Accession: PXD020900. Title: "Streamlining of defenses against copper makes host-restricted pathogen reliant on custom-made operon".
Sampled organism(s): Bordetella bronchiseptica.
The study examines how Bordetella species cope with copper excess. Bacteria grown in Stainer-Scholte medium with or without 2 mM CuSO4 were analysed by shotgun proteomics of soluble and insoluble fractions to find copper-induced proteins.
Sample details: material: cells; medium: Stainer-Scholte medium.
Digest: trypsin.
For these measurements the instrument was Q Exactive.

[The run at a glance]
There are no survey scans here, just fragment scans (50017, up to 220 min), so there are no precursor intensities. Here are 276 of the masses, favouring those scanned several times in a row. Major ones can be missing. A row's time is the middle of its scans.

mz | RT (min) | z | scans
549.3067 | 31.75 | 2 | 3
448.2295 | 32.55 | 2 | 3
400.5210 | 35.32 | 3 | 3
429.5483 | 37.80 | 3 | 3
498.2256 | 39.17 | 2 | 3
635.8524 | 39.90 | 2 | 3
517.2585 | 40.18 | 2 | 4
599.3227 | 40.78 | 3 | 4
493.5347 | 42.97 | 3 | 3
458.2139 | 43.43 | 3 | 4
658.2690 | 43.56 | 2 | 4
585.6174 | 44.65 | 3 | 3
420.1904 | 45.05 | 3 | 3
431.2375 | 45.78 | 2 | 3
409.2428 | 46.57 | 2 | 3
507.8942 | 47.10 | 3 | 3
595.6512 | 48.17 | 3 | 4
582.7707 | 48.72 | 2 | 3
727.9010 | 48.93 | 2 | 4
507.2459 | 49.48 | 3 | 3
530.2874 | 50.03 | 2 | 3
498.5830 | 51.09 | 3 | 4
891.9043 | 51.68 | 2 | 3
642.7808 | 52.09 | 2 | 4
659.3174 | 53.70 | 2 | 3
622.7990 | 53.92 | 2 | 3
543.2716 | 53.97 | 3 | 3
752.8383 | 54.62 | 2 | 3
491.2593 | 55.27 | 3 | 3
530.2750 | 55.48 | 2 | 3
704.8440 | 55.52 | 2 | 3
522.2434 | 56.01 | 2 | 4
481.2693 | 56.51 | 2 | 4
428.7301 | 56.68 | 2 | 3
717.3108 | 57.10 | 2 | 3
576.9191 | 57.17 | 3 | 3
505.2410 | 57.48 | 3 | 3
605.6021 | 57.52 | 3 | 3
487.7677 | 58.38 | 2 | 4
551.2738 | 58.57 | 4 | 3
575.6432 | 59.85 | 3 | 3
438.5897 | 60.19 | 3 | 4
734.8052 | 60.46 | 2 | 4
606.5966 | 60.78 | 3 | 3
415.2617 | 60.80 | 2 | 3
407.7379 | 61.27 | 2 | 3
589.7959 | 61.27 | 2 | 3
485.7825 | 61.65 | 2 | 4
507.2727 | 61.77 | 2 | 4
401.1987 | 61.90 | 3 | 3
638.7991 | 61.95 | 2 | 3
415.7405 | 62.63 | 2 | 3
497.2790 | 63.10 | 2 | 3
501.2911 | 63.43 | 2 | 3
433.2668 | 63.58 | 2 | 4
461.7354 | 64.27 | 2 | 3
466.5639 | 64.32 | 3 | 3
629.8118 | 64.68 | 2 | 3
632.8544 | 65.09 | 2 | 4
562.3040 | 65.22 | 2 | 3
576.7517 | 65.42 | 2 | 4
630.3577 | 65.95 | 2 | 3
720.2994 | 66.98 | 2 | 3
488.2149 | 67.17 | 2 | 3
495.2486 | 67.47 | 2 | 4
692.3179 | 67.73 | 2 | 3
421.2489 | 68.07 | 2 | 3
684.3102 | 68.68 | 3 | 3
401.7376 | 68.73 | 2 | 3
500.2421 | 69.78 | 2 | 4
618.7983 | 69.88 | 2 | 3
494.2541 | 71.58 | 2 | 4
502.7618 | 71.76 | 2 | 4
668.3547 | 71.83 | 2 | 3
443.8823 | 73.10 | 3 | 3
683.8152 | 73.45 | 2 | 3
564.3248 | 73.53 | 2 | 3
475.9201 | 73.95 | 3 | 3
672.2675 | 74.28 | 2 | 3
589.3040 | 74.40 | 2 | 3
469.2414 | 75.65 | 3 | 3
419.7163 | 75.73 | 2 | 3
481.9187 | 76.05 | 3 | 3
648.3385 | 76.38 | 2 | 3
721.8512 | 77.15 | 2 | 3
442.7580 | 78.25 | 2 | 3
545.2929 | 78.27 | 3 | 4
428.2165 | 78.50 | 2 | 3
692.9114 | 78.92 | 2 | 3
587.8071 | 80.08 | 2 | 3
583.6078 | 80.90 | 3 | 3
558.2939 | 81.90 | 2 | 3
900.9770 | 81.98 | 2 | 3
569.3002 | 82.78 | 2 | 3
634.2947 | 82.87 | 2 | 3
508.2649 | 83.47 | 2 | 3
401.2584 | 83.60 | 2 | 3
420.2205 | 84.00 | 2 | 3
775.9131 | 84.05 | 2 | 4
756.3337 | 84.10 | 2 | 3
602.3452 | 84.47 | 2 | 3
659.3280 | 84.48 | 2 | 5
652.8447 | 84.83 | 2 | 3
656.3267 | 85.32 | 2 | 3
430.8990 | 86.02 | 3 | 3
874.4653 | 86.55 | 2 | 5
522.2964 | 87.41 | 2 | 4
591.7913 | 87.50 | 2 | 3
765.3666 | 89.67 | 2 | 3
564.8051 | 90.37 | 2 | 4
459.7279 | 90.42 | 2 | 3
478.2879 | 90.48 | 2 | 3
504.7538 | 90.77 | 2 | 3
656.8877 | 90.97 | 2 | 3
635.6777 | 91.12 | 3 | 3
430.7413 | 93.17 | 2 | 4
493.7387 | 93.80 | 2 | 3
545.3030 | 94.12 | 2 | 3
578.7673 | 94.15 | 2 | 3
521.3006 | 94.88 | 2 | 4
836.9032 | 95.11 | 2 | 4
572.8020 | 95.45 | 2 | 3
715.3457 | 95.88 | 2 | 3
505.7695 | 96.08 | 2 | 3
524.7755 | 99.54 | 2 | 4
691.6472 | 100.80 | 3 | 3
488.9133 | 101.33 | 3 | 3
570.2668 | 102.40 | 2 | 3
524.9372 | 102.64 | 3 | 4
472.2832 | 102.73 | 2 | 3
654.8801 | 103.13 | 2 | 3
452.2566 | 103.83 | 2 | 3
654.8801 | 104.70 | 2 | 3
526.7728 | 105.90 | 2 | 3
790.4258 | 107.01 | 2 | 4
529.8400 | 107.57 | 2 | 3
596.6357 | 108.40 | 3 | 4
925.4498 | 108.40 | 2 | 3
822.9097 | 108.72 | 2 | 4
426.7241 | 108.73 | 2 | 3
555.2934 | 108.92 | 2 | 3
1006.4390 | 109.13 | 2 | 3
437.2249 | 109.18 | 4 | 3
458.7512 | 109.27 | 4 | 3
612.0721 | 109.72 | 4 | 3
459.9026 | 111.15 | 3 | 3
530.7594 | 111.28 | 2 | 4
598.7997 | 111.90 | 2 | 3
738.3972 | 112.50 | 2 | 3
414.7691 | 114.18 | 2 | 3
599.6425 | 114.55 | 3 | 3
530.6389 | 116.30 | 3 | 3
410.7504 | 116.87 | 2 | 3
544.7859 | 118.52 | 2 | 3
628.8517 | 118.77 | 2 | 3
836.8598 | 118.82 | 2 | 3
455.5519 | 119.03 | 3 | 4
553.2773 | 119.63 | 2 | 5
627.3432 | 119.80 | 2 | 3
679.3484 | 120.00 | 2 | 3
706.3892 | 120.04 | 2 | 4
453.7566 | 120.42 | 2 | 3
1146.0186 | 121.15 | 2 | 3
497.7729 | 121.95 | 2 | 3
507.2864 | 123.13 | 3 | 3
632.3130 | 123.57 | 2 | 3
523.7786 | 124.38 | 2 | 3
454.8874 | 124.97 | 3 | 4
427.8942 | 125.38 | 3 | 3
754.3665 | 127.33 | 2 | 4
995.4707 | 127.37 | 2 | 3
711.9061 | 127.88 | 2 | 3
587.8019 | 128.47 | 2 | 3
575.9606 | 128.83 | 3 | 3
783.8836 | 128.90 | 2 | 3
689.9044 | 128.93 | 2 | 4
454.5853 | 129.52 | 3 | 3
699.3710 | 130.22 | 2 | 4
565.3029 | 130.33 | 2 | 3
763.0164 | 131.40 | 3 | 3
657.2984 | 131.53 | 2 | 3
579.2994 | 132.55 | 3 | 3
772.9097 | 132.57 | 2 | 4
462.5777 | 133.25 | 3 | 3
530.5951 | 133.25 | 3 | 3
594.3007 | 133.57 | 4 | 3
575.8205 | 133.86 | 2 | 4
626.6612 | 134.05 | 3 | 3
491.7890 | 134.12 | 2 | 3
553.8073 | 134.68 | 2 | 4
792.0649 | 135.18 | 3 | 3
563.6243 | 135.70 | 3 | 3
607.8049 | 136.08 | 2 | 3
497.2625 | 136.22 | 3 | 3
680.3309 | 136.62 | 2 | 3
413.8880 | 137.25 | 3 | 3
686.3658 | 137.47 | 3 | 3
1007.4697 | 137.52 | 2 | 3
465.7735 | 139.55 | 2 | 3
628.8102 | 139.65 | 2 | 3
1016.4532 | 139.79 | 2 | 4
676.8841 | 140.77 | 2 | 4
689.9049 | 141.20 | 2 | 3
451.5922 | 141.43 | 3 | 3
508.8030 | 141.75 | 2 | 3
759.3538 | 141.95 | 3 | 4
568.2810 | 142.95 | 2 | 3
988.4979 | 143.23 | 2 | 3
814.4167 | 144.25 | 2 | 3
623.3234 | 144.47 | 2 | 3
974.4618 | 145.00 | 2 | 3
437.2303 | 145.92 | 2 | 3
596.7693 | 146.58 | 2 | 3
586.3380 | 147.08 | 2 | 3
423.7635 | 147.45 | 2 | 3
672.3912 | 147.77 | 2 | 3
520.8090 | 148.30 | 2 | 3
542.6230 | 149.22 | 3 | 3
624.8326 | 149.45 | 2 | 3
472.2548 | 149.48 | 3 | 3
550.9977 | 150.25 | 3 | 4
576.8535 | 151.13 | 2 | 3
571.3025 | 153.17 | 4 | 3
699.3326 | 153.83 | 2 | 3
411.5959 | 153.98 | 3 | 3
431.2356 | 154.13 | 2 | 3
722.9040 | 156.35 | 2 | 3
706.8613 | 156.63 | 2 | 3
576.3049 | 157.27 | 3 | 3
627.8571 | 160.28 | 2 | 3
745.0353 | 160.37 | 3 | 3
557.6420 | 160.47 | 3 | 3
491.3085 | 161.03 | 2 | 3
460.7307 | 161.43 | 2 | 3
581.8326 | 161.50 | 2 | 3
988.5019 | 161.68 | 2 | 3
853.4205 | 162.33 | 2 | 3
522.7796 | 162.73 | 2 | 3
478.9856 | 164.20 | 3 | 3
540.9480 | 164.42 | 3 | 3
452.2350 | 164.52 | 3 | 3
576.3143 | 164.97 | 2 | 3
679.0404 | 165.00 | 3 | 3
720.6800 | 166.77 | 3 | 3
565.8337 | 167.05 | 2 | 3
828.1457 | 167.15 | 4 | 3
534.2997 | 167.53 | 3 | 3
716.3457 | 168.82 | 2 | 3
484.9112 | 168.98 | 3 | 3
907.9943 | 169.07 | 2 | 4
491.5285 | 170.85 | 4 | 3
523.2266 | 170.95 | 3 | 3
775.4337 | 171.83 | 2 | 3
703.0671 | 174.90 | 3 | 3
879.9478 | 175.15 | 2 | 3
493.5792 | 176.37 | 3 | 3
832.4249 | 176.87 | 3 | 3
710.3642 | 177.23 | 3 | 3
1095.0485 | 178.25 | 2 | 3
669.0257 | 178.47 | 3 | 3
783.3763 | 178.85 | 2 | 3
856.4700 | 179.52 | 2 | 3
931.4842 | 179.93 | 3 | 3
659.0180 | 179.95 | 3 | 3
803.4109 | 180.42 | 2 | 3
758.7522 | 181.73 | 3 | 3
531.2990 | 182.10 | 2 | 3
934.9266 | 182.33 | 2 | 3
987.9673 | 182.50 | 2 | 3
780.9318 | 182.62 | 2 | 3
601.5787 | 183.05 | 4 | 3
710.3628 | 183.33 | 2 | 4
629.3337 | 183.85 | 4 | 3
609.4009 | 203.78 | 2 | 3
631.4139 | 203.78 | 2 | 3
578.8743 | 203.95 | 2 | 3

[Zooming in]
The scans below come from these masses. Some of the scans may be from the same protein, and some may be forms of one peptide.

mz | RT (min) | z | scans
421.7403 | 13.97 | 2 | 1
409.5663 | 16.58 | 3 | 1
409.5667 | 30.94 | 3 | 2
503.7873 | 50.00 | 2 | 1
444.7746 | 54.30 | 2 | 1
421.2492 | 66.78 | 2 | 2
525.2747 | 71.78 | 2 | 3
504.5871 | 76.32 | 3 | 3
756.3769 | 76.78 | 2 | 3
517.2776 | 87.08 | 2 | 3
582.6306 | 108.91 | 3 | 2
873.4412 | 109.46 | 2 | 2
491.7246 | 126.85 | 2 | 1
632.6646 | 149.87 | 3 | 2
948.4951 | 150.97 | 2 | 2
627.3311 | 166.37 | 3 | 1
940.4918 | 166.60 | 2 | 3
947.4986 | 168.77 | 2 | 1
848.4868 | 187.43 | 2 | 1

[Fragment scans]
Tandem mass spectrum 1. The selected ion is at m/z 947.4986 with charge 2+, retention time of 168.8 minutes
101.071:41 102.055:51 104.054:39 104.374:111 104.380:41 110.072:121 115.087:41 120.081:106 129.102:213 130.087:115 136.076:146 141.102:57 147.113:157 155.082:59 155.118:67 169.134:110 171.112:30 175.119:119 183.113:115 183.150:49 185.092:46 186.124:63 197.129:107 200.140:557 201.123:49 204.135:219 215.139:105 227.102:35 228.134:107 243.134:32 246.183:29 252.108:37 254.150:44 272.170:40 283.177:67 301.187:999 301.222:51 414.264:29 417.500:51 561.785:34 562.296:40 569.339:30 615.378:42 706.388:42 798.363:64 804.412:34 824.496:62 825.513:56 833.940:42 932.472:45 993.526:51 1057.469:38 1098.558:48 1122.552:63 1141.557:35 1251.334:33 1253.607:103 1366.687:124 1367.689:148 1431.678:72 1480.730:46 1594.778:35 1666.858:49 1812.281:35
Assignments: [(301.187, "y3"), (200.140, "a2"), (204.135, "y2"), (129.102, "y1-18"), (147.113, "y1"), (110.072, "imm. H"), (130.087, "y1-17"), (169.134, "PV-28 internal"), (197.129, "PV internal"), (228.134, "b2"), (215.139, "TI internal"), (283.177, "y3-18"), (186.124, "y2-18"), (155.082, "PG internal"), (1666.858, "y15"), (1480.730, "b13"), (254.150, "PVG internal"), (833.940, "y15^2"), (104.054, "imm. M")]
Candidate: NIPVGTTIHC[Carbamidomethyl]IE[Methyl]MIPGK
Conf.: doubtful
From: Large ribosomal subunit protein uL2 (rplB, Q7WRC2), if the peptide is right

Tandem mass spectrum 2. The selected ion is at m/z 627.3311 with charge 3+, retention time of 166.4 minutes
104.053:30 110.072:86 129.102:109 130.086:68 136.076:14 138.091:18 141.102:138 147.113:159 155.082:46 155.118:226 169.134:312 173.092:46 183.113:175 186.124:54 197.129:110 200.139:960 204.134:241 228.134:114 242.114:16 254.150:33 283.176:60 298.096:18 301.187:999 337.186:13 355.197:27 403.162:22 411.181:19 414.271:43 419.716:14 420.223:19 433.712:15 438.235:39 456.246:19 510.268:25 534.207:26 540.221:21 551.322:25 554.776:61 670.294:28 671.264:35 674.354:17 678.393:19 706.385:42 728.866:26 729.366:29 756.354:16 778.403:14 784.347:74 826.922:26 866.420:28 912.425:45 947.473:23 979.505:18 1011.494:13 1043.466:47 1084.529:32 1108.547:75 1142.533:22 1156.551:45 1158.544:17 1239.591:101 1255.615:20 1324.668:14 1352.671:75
Assignments: [(301.187, "y3"), (200.139, "a2"), (169.134, "PV-28 internal"), (204.134, "y2"), (147.113, "y1"), (228.134, "b2"), (197.129, "PV internal"), (129.102, "y1-18"), (110.072, "imm. H"), (130.086, "y1-17"), (283.176, "y3-18"), (186.124, "y2-18"), (155.082, "PG internal"), (414.271, "y4"), (254.150, "PVG internal"), (1084.529, "y9"), (104.053, "imm. M"), (729.366, "y13^2+i"), (355.197, "PVGT internal"), (826.922, "y15^2"), (534.207, "C[Carbamidomethyl]IEM internal"), (728.866, "y13^2"), (947.473, "y8"), (403.162, "C[Carbamidomethyl]IE internal"), (540.221, "HC[Carbamidomethyl]IE internal"), (456.246, "PVGTT internal"), (411.181, "IHC[Carbamidomethyl] internal"), (298.096, "HC[Carbamidomethyl] internal"), (674.354, "y6"), (778.403, "y14^2")]
Candidate: NIPVGTTIHC[Carbamidomethyl]IEMIPGK
Conf.: confident
From: Large ribosomal subunit protein uL2 (rplB, Q7WRC2)

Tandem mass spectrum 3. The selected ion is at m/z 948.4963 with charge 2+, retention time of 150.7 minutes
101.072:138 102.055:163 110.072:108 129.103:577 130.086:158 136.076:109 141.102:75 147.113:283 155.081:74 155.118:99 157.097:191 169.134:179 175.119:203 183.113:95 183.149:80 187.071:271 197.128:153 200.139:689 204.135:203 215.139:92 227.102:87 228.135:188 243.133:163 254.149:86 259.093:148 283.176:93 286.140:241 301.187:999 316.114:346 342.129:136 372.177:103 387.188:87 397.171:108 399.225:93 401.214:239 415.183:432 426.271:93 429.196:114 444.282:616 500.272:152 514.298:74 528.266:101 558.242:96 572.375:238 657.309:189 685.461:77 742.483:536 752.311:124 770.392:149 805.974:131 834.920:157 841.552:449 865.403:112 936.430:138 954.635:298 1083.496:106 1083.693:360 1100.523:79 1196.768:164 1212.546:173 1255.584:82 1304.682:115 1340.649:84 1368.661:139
Relative to scan 2, this peptide measures about 16.01 Da heavier. Shared peaks include scan 2's b2, y1, y2 and y3. Moved by the same mass, divided by the ion's charge: that scan's y9 to 1100.523, y15^2 to 834.920.
Assignments: [(301.187, "y3"), (200.139, "a2"), (129.103, "y1-18"), (147.113, "y1"), (204.135, "y2"), (228.135, "b2"), (102.055, "imm. E"), (130.086, "y1-17"), (834.920, "y15^2"), (110.072, "imm. H"), (1083.496, "y9-17"), (283.176, "y3-18"), (254.149, "PVG internal"), (1100.523, "y9")]
Candidate: NIPVGTTIHC[Carbamidomethyl]IEM[Oxidation]IPGK
Conf.: fairly confident
From: Large ribosomal subunit protein uL2 (rplB, Q7WRC2)

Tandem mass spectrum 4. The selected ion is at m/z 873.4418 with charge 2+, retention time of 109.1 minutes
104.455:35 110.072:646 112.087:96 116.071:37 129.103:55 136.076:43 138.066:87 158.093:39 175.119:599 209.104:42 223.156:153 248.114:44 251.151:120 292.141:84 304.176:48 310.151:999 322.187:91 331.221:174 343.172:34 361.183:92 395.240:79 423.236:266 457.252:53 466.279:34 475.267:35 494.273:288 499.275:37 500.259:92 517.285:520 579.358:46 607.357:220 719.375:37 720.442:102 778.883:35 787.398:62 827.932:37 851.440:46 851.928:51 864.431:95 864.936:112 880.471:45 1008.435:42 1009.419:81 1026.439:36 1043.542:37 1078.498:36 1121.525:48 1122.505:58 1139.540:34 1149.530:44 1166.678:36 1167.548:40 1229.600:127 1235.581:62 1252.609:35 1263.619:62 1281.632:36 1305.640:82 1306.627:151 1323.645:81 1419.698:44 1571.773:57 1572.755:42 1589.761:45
Assignments: [(310.151, "b3"), (110.072, "imm. H"), (175.119, "y1"), (517.285, "y4"), (494.273, "b5"), (423.236, "b4"), (607.357, "b6"), (331.221, "y2"), (223.156, "HI-28 internal"), (1306.627, "y11-17"), (1229.600, "b11"), (251.151, "HI internal"), (864.936, "parent-17^2"), (720.442, "b7"), (112.087, "imm. R-17"), (864.431, "parent-18^2"), (500.259, "y4-17"), (322.187, "AHI internal"), (292.141, "b3-18"), (1305.640, "y11-18"), (1323.645, "y11"), (1009.419, "y8-17"), (395.240, "a4"), (1235.581, "y10-17"), (787.398, "y13^2"), (1122.505, "y9-17"), (1571.773, "b14"), (1121.525, "y9-18"), (579.358, "a6"), (880.471, "b8"), (1419.698, "y12-17"), (136.076, "imm. Y"), (1008.435, "y8-18"), (209.104, "AH internal"), (158.093, "y1-17"), (499.275, "y4-18"), (1043.542, "b9"), (1026.439, "y8"), (778.883, "y13-17^2"), (1252.609, "y10"), (466.279, "a5"), (343.172, "GER internal")]
Candidate: TAHIALLC[Carbamidomethyl]YADGERR
Conf.: confident
From: Large ribosomal subunit protein uL2 (rplB, Q7WRC2)

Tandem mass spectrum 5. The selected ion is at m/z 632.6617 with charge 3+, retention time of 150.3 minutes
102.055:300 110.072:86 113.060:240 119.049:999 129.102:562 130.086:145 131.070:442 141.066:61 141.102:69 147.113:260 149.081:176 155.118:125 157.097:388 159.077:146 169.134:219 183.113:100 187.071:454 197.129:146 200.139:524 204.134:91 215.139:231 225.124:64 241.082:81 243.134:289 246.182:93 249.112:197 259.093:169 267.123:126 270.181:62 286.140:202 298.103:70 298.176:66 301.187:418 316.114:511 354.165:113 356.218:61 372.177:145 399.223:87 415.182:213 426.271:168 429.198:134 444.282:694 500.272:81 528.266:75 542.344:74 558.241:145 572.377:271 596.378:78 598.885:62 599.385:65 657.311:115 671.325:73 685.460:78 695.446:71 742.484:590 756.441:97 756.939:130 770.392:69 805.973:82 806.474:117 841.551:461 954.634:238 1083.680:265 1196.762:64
Same neutral mass as scan 3, in a different charge state and at about the same time. Recurring here: that scan's y1, y2 and y3.
Assignments: [(129.102, "y1-18"), (200.139, "a2"), (301.187, "y3"), (102.055, "imm. E"), (147.113, "y1"), (130.086, "y1-17"), (204.134, "y2"), (110.072, "imm. H")]
Candidate: NIPVGTTIHC[Carbamidomethyl]IEM[Oxidation]IPGK
Conf.: tentative
From: Large ribosomal subunit protein uL2 (rplB, Q7WRC2), if the peptide is right

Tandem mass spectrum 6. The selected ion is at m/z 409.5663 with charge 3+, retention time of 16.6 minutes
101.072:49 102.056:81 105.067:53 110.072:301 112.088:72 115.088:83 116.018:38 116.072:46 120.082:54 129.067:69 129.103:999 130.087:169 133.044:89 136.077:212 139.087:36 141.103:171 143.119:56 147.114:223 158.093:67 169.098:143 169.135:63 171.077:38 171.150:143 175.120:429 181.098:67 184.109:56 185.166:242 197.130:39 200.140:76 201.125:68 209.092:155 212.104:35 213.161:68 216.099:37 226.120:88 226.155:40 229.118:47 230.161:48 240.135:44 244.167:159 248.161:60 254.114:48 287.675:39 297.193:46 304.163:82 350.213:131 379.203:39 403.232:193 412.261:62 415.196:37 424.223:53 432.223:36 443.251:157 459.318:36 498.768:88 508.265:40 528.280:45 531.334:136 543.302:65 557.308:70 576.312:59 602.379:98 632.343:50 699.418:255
Assignments: [(175.120, "y1"), (699.418, "y6"), (403.232, "y3"), (350.213, "y6^2"), (226.120, "b2-17"), (304.163, "y2"), (102.056, "imm. E"), (112.088, "imm. R-17"), (158.093, "y1-17"), (297.193, "PAK internal"), (528.280, "b5"), (171.077, "b3-17^2"), (415.196, "b4")]
Candidate: NKDGIPAKVER
Conf.: confident
From: Large ribosomal subunit protein uL2 (rplB, Q7WRC2)

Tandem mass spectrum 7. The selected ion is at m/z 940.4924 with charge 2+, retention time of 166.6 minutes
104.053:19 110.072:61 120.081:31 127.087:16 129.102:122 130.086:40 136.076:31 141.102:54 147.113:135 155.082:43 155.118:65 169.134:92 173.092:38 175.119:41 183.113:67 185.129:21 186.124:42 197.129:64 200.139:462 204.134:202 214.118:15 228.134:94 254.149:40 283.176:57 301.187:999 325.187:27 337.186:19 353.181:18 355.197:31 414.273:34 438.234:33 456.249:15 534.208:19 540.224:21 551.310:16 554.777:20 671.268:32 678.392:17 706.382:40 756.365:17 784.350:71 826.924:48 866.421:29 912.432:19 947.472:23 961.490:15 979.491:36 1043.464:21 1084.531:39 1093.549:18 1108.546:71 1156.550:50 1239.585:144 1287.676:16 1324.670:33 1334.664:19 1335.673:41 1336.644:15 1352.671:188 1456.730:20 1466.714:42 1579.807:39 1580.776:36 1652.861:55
The same neutral mass as scan 2, at another charge and at about the same time. Shared peaks include scan 2's b2, y1, y2, y3, y4, y8, y9 and y15^2.
Assignments: [(301.187, "y3"), (200.139, "a2"), (204.134, "y2"), (147.113, "y1"), (129.102, "y1-18"), (228.134, "b2"), (169.134, "PV-28 internal"), (197.129, "PV internal"), (110.072, "imm. H"), (283.176, "y3-18"), (1652.861, "y15"), (826.924, "y15^2"), (155.082, "PG internal"), (1466.714, "b13"), (186.124, "y2-18"), (1335.673, "b12"), (254.149, "PVG internal"), (130.086, "y1-17"), (1084.531, "y9"), (1579.807, "b14"), (414.273, "y4"), (355.197, "PVGT internal"), (325.187, "b3"), (947.472, "y8"), (540.224, "HC[Carbamidomethyl]IE internal"), (1456.730, "y13"), (104.053, "imm. M"), (534.208, "C[Carbamidomethyl]IEM internal"), (1093.549, "b10"), (127.087, "PG-28 internal"), (456.249, "PVGTT internal")]
Candidate: NIPVGTTIHC[Carbamidomethyl]IEMIPGK
Conf.: confident
From: Large ribosomal subunit protein uL2 (rplB, Q7WRC2)

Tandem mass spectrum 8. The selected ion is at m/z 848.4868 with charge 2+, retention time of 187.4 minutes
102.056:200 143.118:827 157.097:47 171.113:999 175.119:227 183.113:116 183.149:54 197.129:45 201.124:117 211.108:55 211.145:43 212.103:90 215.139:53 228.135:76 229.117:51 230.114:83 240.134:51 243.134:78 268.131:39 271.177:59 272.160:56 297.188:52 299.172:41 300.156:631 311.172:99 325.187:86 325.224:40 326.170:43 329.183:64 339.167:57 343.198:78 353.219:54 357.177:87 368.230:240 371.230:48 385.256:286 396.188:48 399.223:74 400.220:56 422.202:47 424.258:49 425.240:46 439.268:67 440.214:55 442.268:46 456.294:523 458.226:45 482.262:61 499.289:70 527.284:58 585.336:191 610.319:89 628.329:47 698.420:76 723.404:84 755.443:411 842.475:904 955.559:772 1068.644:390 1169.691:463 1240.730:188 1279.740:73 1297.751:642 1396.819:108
Assignments: [(171.113, "b2"), (842.475, "y8"), (143.118, "a2"), (955.559, "y9"), (1297.751, "y13"), (300.156, "b3"), (456.294, "y4"), (1169.691, "y11"), (755.443, "y7"), (1068.644, "y10"), (385.256, "y3"), (368.230, "y3-17"), (175.119, "y1"), (102.056, "imm. E"), (585.336, "y5"), (1240.730, "y12"), (201.124, "IS internal"), (183.113, "IS-18 internal"), (1396.819, "y14"), (212.103, "GAT-18 internal"), (610.319, "b7-18"), (357.177, "EVGA internal"), (723.404, "b8-18"), (230.114, "GAT internal"), (243.134, "LE internal"), (343.198, "GATL internal"), (698.420, "y6"), (228.135, "VGA internal"), (399.223, "b4"), (1279.740, "y13-18"), (499.289, "a6"), (439.268, "y4-17"), (329.183, "VGAT internal"), (271.177, "y2-17"), (527.284, "b6"), (272.160, "a3"), (211.108, "EV-18 internal"), (183.149, "PI-28 internal"), (215.139, "TL internal"), (229.117, "EV internal"), (371.230, "a4"), (628.329, "b7"), (157.097, "VG internal"), (197.129, "TL-18 internal"), (211.145, "PI internal")]
Candidate: GLEVGATLISGIEAPIR
Conf.: confident
From: Large ribosomal subunit protein uL2 (rplB, Q7WRC2)

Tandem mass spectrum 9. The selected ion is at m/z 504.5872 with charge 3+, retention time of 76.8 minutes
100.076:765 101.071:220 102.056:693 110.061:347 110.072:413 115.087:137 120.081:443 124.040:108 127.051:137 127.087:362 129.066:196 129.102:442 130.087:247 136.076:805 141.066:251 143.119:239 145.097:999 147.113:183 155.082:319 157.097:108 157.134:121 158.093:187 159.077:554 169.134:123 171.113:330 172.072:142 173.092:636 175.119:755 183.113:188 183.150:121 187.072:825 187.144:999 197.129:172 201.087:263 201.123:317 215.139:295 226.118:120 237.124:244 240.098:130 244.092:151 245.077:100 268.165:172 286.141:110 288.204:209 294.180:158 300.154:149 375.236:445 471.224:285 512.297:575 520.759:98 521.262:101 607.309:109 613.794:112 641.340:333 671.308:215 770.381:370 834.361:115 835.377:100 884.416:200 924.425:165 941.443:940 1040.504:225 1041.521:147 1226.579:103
Assignments: [(145.097, "a2"), (941.443, "y8"), (175.119, "y1"), (102.056, "imm. E"), (173.092, "b2"), (512.297, "y4"), (375.236, "y3"), (110.072, "imm. H"), (770.381, "y6"), (641.340, "y5"), (155.082, "b2-18"), (471.224, "y8^2"), (1040.504, "y9"), (288.204, "y2"), (884.416, "y7"), (158.093, "y1-17"), (268.165, "b3-18"), (924.425, "y8-17"), (300.154, "IGE internal"), (613.794, "y11^2"), (286.141, "GEV internal"), (1226.579, "y11"), (521.262, "y9^2+i"), (520.759, "y9^2")]
Candidate: ATIGEVGNEEHSLR
Conf.: confident
From: Large ribosomal subunit protein uL2 (rplB, Q7WRC2)

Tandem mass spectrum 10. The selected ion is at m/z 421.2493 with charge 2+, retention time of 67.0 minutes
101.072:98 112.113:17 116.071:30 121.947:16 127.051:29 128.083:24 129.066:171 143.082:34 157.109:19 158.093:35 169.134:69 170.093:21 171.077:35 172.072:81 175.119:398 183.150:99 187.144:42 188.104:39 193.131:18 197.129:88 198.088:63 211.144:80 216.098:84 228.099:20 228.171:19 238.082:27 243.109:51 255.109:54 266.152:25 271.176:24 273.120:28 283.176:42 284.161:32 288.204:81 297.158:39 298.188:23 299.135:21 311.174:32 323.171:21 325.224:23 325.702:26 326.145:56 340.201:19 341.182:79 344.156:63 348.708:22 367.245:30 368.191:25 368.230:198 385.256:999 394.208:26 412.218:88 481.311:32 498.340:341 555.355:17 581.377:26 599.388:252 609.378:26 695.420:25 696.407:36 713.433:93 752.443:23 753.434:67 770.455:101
Assignments: [(385.256, "y3"), (175.119, "y1"), (498.340, "y4"), (599.388, "y5"), (368.230, "y3-17"), (129.066, "b2"), (770.455, "y7"), (183.150, "LP-28 internal"), (101.072, "a2"), (713.433, "y6"), (216.098, "NT internal"), (172.072, "GN internal"), (288.204, "y2"), (211.144, "LP internal"), (753.434, "y7-17"), (344.156, "b4"), (198.088, "NT-18 internal"), (326.145, "b4-18"), (255.109, "GNT-18 internal"), (243.109, "b3"), (188.104, "NT-28 internal"), (696.407, "y6-17"), (158.093, "y1-17"), (481.311, "y4-17"), (367.245, "y3-18"), (273.120, "GNT internal"), (581.377, "y5-18"), (695.420, "y6-18"), (271.176, "y2-17"), (752.443, "y7-18"), (348.708, "y6-17^2"), (157.109, "y1-18")]
Candidate: AGNTLPIR
Conf.: confident
From: Large ribosomal subunit protein uL2 (rplB, Q7WRC2)

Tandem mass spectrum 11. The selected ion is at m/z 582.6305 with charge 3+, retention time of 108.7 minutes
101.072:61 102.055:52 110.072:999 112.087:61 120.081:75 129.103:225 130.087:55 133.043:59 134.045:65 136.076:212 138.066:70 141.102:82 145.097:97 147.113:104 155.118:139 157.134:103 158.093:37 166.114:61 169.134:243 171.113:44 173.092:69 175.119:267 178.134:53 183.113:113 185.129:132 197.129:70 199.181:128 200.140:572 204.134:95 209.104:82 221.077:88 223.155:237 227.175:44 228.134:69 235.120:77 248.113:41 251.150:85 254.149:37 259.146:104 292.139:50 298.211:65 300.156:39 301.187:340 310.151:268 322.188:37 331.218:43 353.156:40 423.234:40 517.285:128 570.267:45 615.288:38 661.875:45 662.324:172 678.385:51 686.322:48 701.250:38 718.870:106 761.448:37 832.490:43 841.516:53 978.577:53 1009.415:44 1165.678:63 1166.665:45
The same neutral mass as scan 4, in a different charge state and at about the same time. Recurring here: scan 4's b3, b4, y1, y2 and y4.
Assignments: [(110.072, "imm. H"), (310.151, "b3"), (175.119, "y1"), (136.076, "imm. Y"), (662.324, "y11^2"), (517.285, "y4"), (718.870, "y12^2"), (259.146, "y4^2"), (145.097, "a2"), (173.092, "b2"), (298.211, "IAL internal"), (112.087, "imm. R-17"), (166.114, "y2^2"), (133.043, "imm. C(cam)"), (102.055, "imm. E"), (292.139, "b3-18"), (686.322, "y6-17"), (570.267, "y9^2"), (1009.415, "y8-17"), (331.218, "y2"), (423.234, "b4"), (615.288, "y5-17"), (322.188, "AHI internal"), (158.093, "y1-17")]
Candidate: TAHIALLC[Carbamidomethyl]YADGERR
Conf.: confident
From: Large ribosomal subunit protein uL2 (rplB, Q7WRC2)

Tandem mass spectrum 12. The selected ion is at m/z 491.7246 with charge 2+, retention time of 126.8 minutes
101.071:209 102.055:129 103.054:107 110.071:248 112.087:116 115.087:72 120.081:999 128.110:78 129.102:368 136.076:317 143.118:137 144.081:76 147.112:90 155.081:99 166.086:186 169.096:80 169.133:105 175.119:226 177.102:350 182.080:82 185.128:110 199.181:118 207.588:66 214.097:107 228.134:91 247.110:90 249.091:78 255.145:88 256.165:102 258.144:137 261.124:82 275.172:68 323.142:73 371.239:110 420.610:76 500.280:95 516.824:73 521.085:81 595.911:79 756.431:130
Assignments: nothing assigned
Candidate: no reliable match

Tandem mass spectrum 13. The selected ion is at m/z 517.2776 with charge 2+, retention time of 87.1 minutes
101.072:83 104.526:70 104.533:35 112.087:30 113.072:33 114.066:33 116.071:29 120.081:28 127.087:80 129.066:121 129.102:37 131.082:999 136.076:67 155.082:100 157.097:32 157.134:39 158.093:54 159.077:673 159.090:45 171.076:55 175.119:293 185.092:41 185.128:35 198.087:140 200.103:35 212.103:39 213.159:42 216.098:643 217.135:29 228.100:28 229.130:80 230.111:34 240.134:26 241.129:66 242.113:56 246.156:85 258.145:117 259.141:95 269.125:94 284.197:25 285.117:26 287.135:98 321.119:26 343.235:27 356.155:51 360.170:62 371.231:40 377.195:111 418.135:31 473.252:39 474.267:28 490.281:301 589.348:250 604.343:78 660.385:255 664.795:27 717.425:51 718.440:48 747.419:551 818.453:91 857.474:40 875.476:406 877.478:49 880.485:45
Assignments: [(131.082, "a2"), (159.077, "b2"), (216.098, "b3"), (747.419, "y7"), (875.476, "y9"), (490.281, "y4"), (175.119, "y1"), (660.385, "y6"), (589.348, "y5"), (198.087, "b3-18"), (129.066, "AG internal"), (258.145, "SAV internal"), (377.195, "y3"), (287.135, "b4"), (259.141, "a4"), (269.125, "b4-18"), (818.453, "y8"), (246.156, "y2"), (101.072, "AG-28 internal"), (229.130, "y2-17"), (360.170, "y3-17"), (158.093, "y1-17"), (356.155, "b5-18"), (213.159, "VL internal"), (857.474, "y9-18"), (371.231, "SAVL internal"), (473.252, "y4-17"), (212.103, "ASA-18 internal"), (200.103, "AGA internal"), (230.111, "ASA internal"), (112.087, "imm. R-17"), (240.134, "SAV-18 internal"), (284.197, "AVL internal")]
Candidate: SAGASAVLMAR
Conf.: confident
From: Large ribosomal subunit protein uL2 (rplB, Q7WRC2)

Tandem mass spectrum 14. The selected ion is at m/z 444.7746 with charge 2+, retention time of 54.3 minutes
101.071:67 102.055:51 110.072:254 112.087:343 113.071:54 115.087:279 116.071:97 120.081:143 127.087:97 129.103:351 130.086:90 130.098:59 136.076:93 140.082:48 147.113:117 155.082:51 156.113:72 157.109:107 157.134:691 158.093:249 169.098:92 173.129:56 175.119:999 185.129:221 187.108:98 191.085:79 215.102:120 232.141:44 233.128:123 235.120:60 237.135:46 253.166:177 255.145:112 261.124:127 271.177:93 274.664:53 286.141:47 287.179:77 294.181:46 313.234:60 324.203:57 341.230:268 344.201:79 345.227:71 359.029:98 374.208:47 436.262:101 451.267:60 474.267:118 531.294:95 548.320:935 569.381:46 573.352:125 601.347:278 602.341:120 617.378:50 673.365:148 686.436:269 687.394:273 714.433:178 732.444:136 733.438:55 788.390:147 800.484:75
Assignments: [(175.119, "y1"), (112.087, "imm. R-17"), (686.436, "a6"), (158.093, "y1-17"), (714.433, "b6"), (732.444, "y6"), (255.145, "y2-17"), (157.109, "y1-18"), (436.262, "parent-17^2"), (136.076, "imm. Y"), (617.378, "b5"), (569.381, "y5")]
Candidate: RYIIAPR
Conf.: leaning
Lower-ranked matches: ALRPYLR (doubtful)
From: Large ribosomal subunit protein uL2 (rplB, Q7WRC2), if the peptide is right

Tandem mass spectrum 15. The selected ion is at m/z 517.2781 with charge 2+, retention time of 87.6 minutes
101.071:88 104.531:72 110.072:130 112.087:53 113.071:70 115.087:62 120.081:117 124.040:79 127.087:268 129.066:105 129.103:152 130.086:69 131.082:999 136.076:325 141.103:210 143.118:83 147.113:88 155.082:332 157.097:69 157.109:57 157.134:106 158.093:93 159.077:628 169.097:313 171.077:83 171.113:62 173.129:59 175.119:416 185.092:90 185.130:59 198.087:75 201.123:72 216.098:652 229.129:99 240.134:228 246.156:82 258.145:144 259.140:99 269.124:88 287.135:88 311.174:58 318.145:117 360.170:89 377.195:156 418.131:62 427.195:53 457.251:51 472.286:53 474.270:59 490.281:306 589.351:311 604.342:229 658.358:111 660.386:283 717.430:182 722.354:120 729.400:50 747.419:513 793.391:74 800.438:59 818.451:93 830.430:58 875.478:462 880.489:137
Same precursor as scan 13. Shared peaks include that scan's y2, y3, y4, y5, y6, y7, y8 and y9.
Assignments: [(131.082, "a2"), (216.098, "b3"), (159.077, "b2"), (747.419, "y7"), (875.478, "y9"), (175.119, "y1"), (589.351, "y5"), (490.281, "y4"), (660.386, "y6"), (240.134, "SAV-18 internal"), (377.195, "y3"), (258.145, "SAV internal"), (129.066, "AG internal"), (229.129, "y2-17"), (259.140, "a4"), (158.093, "y1-17"), (818.451, "y8"), (360.170, "y3-17"), (101.071, "AG-28 internal"), (269.124, "b4-18"), (287.135, "b4"), (143.118, "AV-28 internal"), (246.156, "y2"), (198.087, "b3-18"), (171.113, "AV internal"), (800.438, "y8-18"), (157.109, "y1-18"), (427.195, "b6-18"), (112.087, "imm. R-17")]
Candidate: SAGASAVLMAR
Conf.: confident
From: Large ribosomal subunit protein uL2 (rplB, Q7WRC2)

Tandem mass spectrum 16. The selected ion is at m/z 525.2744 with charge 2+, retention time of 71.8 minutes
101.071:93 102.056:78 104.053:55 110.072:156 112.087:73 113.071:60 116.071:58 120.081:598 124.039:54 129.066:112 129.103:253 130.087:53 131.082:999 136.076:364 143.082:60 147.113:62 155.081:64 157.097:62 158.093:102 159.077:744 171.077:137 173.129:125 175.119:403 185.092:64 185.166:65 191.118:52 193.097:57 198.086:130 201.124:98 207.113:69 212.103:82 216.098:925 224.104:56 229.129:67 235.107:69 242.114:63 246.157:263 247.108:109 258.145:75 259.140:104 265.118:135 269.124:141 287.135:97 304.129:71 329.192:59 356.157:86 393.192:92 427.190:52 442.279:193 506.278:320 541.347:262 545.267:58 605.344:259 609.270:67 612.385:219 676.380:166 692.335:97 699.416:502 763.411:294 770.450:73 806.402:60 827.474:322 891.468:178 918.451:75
Relative to scan 15, this peptide measures about 15.99 Da heavier. Shared peaks include that scan's b2, b3, b4, y1 and y2. Moved by the same mass: that scan's y3 to 393.192, y4 to 506.278, y5 to 605.344, y6 to 676.380, y7 to 763.411.
Assignments: [(131.082, "a2"), (216.098, "b3"), (159.077, "b2"), (699.416, "y7-64"), (175.119, "y1"), (827.474, "y9-64"), (506.278, "y4"), (763.411, "y7"), (246.157, "y2"), (541.347, "y5-64"), (605.344, "y5"), (612.385, "y6-64"), (442.279, "y4-64"), (891.468, "y9"), (676.380, "y6"), (269.124, "b4-18"), (198.086, "b3-18"), (129.066, "AG internal"), (259.140, "a4"), (158.093, "y1-17"), (287.135, "b4"), (101.071, "AG-28 internal"), (393.192, "y3"), (356.157, "b5-18"), (258.145, "SAV internal"), (770.450, "y8-64"), (112.087, "imm. R-17"), (229.129, "y2-17"), (329.192, "y3-64"), (104.053, "imm. M"), (427.190, "b6-18")]
Candidate: SAGASAVLM[Oxidation]AR
Conf.: confident
From: Large ribosomal subunit protein uL2 (rplB, Q7WRC2)

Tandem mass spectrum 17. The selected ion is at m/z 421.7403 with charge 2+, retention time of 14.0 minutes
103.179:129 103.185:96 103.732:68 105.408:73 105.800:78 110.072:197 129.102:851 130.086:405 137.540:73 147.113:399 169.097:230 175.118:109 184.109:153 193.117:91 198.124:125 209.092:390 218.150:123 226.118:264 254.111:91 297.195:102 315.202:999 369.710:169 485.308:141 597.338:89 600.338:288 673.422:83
Assignments: [(315.202, "y3"), (129.102, "y1-18"), (130.086, "y1-17"), (147.113, "y1"), (600.338, "y6"), (226.118, "b2-17"), (169.097, "PA internal"), (485.308, "y5"), (218.150, "y2")]
Candidate: NKDGIPAK
Conf.: confident
From: Large ribosomal subunit protein uL2 (rplB, Q7WRC2)

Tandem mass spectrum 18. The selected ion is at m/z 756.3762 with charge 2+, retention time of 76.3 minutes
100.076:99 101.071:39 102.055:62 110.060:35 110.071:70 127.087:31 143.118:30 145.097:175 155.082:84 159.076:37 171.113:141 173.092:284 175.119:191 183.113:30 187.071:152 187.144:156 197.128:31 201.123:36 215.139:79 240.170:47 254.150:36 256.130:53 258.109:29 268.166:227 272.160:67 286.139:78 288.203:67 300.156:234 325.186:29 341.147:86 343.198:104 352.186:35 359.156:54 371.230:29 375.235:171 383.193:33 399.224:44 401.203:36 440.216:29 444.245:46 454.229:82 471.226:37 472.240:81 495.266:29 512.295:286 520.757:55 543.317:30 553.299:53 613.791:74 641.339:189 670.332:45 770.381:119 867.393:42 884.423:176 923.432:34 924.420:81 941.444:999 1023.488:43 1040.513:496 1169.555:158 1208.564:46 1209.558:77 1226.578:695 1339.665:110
Same neutral mass as scan 9, in a different charge state. Shared peaks include scan 9's y6, y7, y8, y8^2, y9, y9^2, y11 and y11^2.
Assignments: [(941.444, "y8"), (1226.578, "y11"), (1040.513, "y9"), (512.295, "y4"), (173.092, "b2"), (300.156, "IGE internal"), (268.166, "b3-18"), (175.119, "y1"), (641.339, "y5"), (884.423, "y7"), (145.097, "a2"), (375.235, "y3"), (1169.555, "y10"), (187.144, "TI-28 internal"), (187.071, "GE internal"), (171.113, "IG internal"), (770.381, "y6"), (1339.665, "y12"), (343.198, "b4"), (155.082, "b2-18"), (454.229, "b5-18"), (472.240, "b5"), (924.420, "y8-17"), (215.139, "TI internal"), (286.139, "GEV internal"), (1209.558, "y11-17"), (613.791, "y11^2"), (110.071, "imm. H"), (288.203, "y2"), (272.160, "TIG internal"), (102.055, "imm. E"), (520.757, "y9^2"), (553.299, "b6-18"), (444.245, "a5"), (1208.564, "y11-18"), (670.332, "y12^2"), (399.224, "IGEV internal"), (1023.488, "y9-17"), (867.393, "y7-17"), (159.076, "GE-28 internal"), (471.226, "y8^2"), (201.123, "SL internal"), (254.150, "TIG-18 internal"), (401.203, "TIGE internal"), (923.432, "y8-18"), (197.128, "TI-18 internal"), (183.113, "SL-18 internal"), (143.118, "IG-28 internal"), (495.266, "y4-17"), (325.186, "b4-18")]
Candidate: ATIGEVGNEEHSLR
Conf.: confident
From: Large ribosomal subunit protein uL2 (rplB, Q7WRC2)

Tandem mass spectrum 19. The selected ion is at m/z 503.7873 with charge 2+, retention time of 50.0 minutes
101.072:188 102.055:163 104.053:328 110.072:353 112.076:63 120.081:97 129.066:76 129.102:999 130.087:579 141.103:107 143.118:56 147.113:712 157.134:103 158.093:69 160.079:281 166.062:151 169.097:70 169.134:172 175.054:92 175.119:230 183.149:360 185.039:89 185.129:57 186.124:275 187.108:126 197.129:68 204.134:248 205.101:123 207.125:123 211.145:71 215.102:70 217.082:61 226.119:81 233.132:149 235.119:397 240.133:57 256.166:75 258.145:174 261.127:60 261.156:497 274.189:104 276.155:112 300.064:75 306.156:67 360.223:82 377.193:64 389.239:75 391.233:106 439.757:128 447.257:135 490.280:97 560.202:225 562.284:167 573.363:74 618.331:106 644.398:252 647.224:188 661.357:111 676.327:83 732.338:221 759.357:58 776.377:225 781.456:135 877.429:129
Assignments: [(129.102, "y1-18"), (147.113, "y1"), (130.087, "y1-17"), (110.072, "imm. H"), (644.398, "y6"), (101.072, "a2"), (258.145, "y2-18"), (102.055, "imm. E"), (781.456, "y7"), (439.757, "y8^2"), (276.155, "y2"), (391.233, "y7^2"), (618.331, "b7"), (490.280, "PHAAL internal"), (226.119, "b3"), (129.066, "b2"), (256.166, "AAL internal"), (389.239, "y3"), (573.363, "y5"), (306.156, "APH internal"), (377.193, "APHA internal")]
Candidate: GAPHAALLEK
Conf.: confident
From: Large ribosomal subunit protein uL2 (rplB, Q7WRC2)
Probably mixed in: MTDVDSVGGK [z=2] - y2 204.134, y3 261.156, y4 360.223, y5 447.257, y6 562.284, y8 776.377, y9 877.429

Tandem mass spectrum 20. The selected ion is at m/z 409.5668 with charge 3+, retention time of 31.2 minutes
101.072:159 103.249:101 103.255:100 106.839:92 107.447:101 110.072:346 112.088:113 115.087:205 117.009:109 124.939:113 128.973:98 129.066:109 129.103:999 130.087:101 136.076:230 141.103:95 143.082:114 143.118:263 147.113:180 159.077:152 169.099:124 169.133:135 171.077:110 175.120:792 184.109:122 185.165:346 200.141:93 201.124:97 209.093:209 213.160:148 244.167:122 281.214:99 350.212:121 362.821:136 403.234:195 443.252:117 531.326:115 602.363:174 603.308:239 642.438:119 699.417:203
The same precursor as scan 6, but 15 min later. Recurring here: scan 6's y1, y3, y6 and y6^2.
Assignments: [(175.120, "y1"), (699.417, "y6"), (403.234, "y3"), (602.363, "y5"), (350.212, "y6^2"), (531.326, "y4"), (112.088, "imm. R-17"), (171.077, "b3-17^2")]
Candidate: NKDGIPAKVER
Conf.: confident
From: Large ribosomal subunit protein uL2 (rplB, Q7WRC2)

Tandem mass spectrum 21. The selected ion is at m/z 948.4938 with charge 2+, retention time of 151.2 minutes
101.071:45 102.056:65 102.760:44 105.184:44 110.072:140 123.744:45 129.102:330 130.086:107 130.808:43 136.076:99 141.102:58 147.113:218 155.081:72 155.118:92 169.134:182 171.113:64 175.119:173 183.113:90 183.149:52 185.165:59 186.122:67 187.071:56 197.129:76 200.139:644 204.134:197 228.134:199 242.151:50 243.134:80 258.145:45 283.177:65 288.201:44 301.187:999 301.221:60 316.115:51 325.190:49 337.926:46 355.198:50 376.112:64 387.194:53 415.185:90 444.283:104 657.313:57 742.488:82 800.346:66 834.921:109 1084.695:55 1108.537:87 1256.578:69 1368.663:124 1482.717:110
Same precursor as scan 3. Shared peaks include scan 3's b2, y1, y2, y3 and y15^2.
Assignments: [(301.187, "y3"), (200.139, "a2"), (129.102, "y1-18"), (147.113, "y1"), (228.134, "b2"), (204.134, "y2"), (169.134, "PV-28 internal"), (110.072, "imm. H"), (1482.717, "b13"), (834.921, "y15^2"), (130.086, "y1-17"), (243.134, "IE internal"), (197.129, "PV internal"), (155.081, "PG internal"), (186.122, "y2-18"), (283.177, "y3-18"), (102.056, "imm. E"), (355.198, "PVGT internal"), (325.190, "b3"), (258.145, "VGT internal")]
Candidate: NIPVGTTIHC[Carbamidomethyl]IEM[Oxidation]IPGK
Conf.: fairly confident
From: Large ribosomal subunit protein uL2 (rplB, Q7WRC2)

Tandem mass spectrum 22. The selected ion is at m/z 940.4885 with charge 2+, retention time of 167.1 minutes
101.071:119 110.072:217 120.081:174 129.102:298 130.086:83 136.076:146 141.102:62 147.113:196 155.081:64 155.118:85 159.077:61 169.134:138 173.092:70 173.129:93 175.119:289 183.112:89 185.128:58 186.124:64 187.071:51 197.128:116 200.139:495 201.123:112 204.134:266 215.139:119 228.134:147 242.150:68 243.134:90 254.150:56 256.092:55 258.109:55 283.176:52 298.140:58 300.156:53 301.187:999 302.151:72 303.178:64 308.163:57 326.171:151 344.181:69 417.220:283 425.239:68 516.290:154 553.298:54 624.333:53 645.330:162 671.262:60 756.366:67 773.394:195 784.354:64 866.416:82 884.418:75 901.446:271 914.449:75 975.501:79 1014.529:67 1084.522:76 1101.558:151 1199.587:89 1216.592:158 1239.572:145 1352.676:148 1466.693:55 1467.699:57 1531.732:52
The same precursor as scan 7. The peaks in common include that scan's b2, y1, y2, y3 and y9.
Assignments: [(301.187, "y3"), (200.139, "a2"), (129.102, "y1-18"), (204.134, "y2"), (110.072, "imm. H"), (147.113, "y1"), (228.134, "b2"), (130.086, "y1-17"), (1084.522, "y9"), (186.124, "y2-18"), (308.163, "b3-17"), (254.150, "PVG internal"), (283.176, "y3-18")]
Candidate: NIPVGTTIHC[Carbamidomethyl]IEMIPGK
Conf.: fairly confident
From: Large ribosomal subunit protein uL2 (rplB, Q7WRC2)

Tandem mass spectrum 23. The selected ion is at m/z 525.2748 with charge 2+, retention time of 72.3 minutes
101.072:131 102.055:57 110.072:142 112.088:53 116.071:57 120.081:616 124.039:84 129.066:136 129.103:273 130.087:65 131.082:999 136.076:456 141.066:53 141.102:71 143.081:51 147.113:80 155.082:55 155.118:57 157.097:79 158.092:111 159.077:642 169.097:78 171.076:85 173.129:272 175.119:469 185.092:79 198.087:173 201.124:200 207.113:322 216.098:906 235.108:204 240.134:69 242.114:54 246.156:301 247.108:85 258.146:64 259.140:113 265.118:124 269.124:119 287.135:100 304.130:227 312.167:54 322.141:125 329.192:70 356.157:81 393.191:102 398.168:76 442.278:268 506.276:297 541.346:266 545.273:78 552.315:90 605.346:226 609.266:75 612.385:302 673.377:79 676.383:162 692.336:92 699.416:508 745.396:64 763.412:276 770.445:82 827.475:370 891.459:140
Same precursor as scan 16. The peaks in common include that scan's b4, y1, y2, y3, y4, y5, y6 and y7.
Assignments: [(131.082, "a2"), (216.098, "b3"), (159.077, "b2"), (699.416, "y7-64"), (175.119, "y1"), (827.475, "y9-64"), (612.385, "y6-64"), (246.156, "y2"), (506.276, "y4"), (763.412, "y7"), (442.278, "y4-64"), (541.346, "y5-64"), (605.346, "y5"), (198.087, "b3-18"), (676.383, "y6"), (129.066, "AG internal"), (101.072, "AG-28 internal"), (269.124, "b4-18"), (259.140, "a4"), (158.092, "y1-17"), (393.191, "y3"), (287.135, "b4"), (356.157, "b5-18"), (329.192, "y3-64"), (240.134, "SAV-18 internal"), (745.396, "y7-18"), (258.146, "SAV internal"), (141.066, "b2-18"), (112.088, "imm. R-17")]
Candidate: SAGASAVLM[Oxidation]AR
Conf.: confident
From: Large ribosomal subunit protein uL2 (rplB, Q7WRC2)

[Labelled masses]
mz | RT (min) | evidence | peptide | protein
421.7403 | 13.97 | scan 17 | NKDGIPAK | rplB
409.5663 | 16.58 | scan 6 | NKDGIPAKVER | rplB
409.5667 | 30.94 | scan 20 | NKDGIPAKVER | rplB
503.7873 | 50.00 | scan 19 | GAPHAALLEK | rplB
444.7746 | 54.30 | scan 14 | RYIIAPR (uncertain) | rplB, if the peptide is right
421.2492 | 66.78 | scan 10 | AGNTLPIR | rplB
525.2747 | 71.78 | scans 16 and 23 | SAGASAVLM[Oxidation]AR | rplB
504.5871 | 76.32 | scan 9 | ATIGEVGNEEHSLR | rplB
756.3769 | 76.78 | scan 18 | ATIGEVGNEEHSLR | rplB
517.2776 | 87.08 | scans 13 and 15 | SAGASAVLMAR | rplB
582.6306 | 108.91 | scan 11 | TAHIALLC[Carbamidomethyl]YADGERR | rplB
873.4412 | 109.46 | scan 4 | TAHIALLC[Carbamidomethyl]YADGERR | rplB
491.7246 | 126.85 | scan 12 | unassigned | -
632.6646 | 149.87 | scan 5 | NIPVGTTIHC[Carbamidomethyl]IEM[Oxidation]IPGK (uncertain) | rplB, if the peptide is right
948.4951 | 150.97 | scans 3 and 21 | NIPVGTTIHC[Carbamidomethyl]IEM[Oxidation]IPGK | rplB
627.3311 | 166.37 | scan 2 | NIPVGTTIHC[Carbamidomethyl]IEMIPGK | rplB
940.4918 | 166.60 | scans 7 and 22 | NIPVGTTIHC[Carbamidomethyl]IEMIPGK | rplB
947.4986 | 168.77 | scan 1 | NIPVGTTIHC[Carbamidomethyl]IE[Methyl]MIPGK (only a guess) | rplB, if the peptide is right
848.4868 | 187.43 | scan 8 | GLEVGATLISGIEAPIR | rplB

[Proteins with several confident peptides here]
- Scans 2, 3, 4, 6, 7, 8, 9, 10, 11, 13, 15, 16, 17, 18, 19, 20, 21, 22 and 23: 9 peptides of Large ribosomal subunit protein uL2 (rplB, Q7WRC2). These scans cover residues 27-36, 70-80, 88-102, 109-150, 157-167 and 190-203 of its 275 residues. Scans 1, 5 and 14 may belong here too.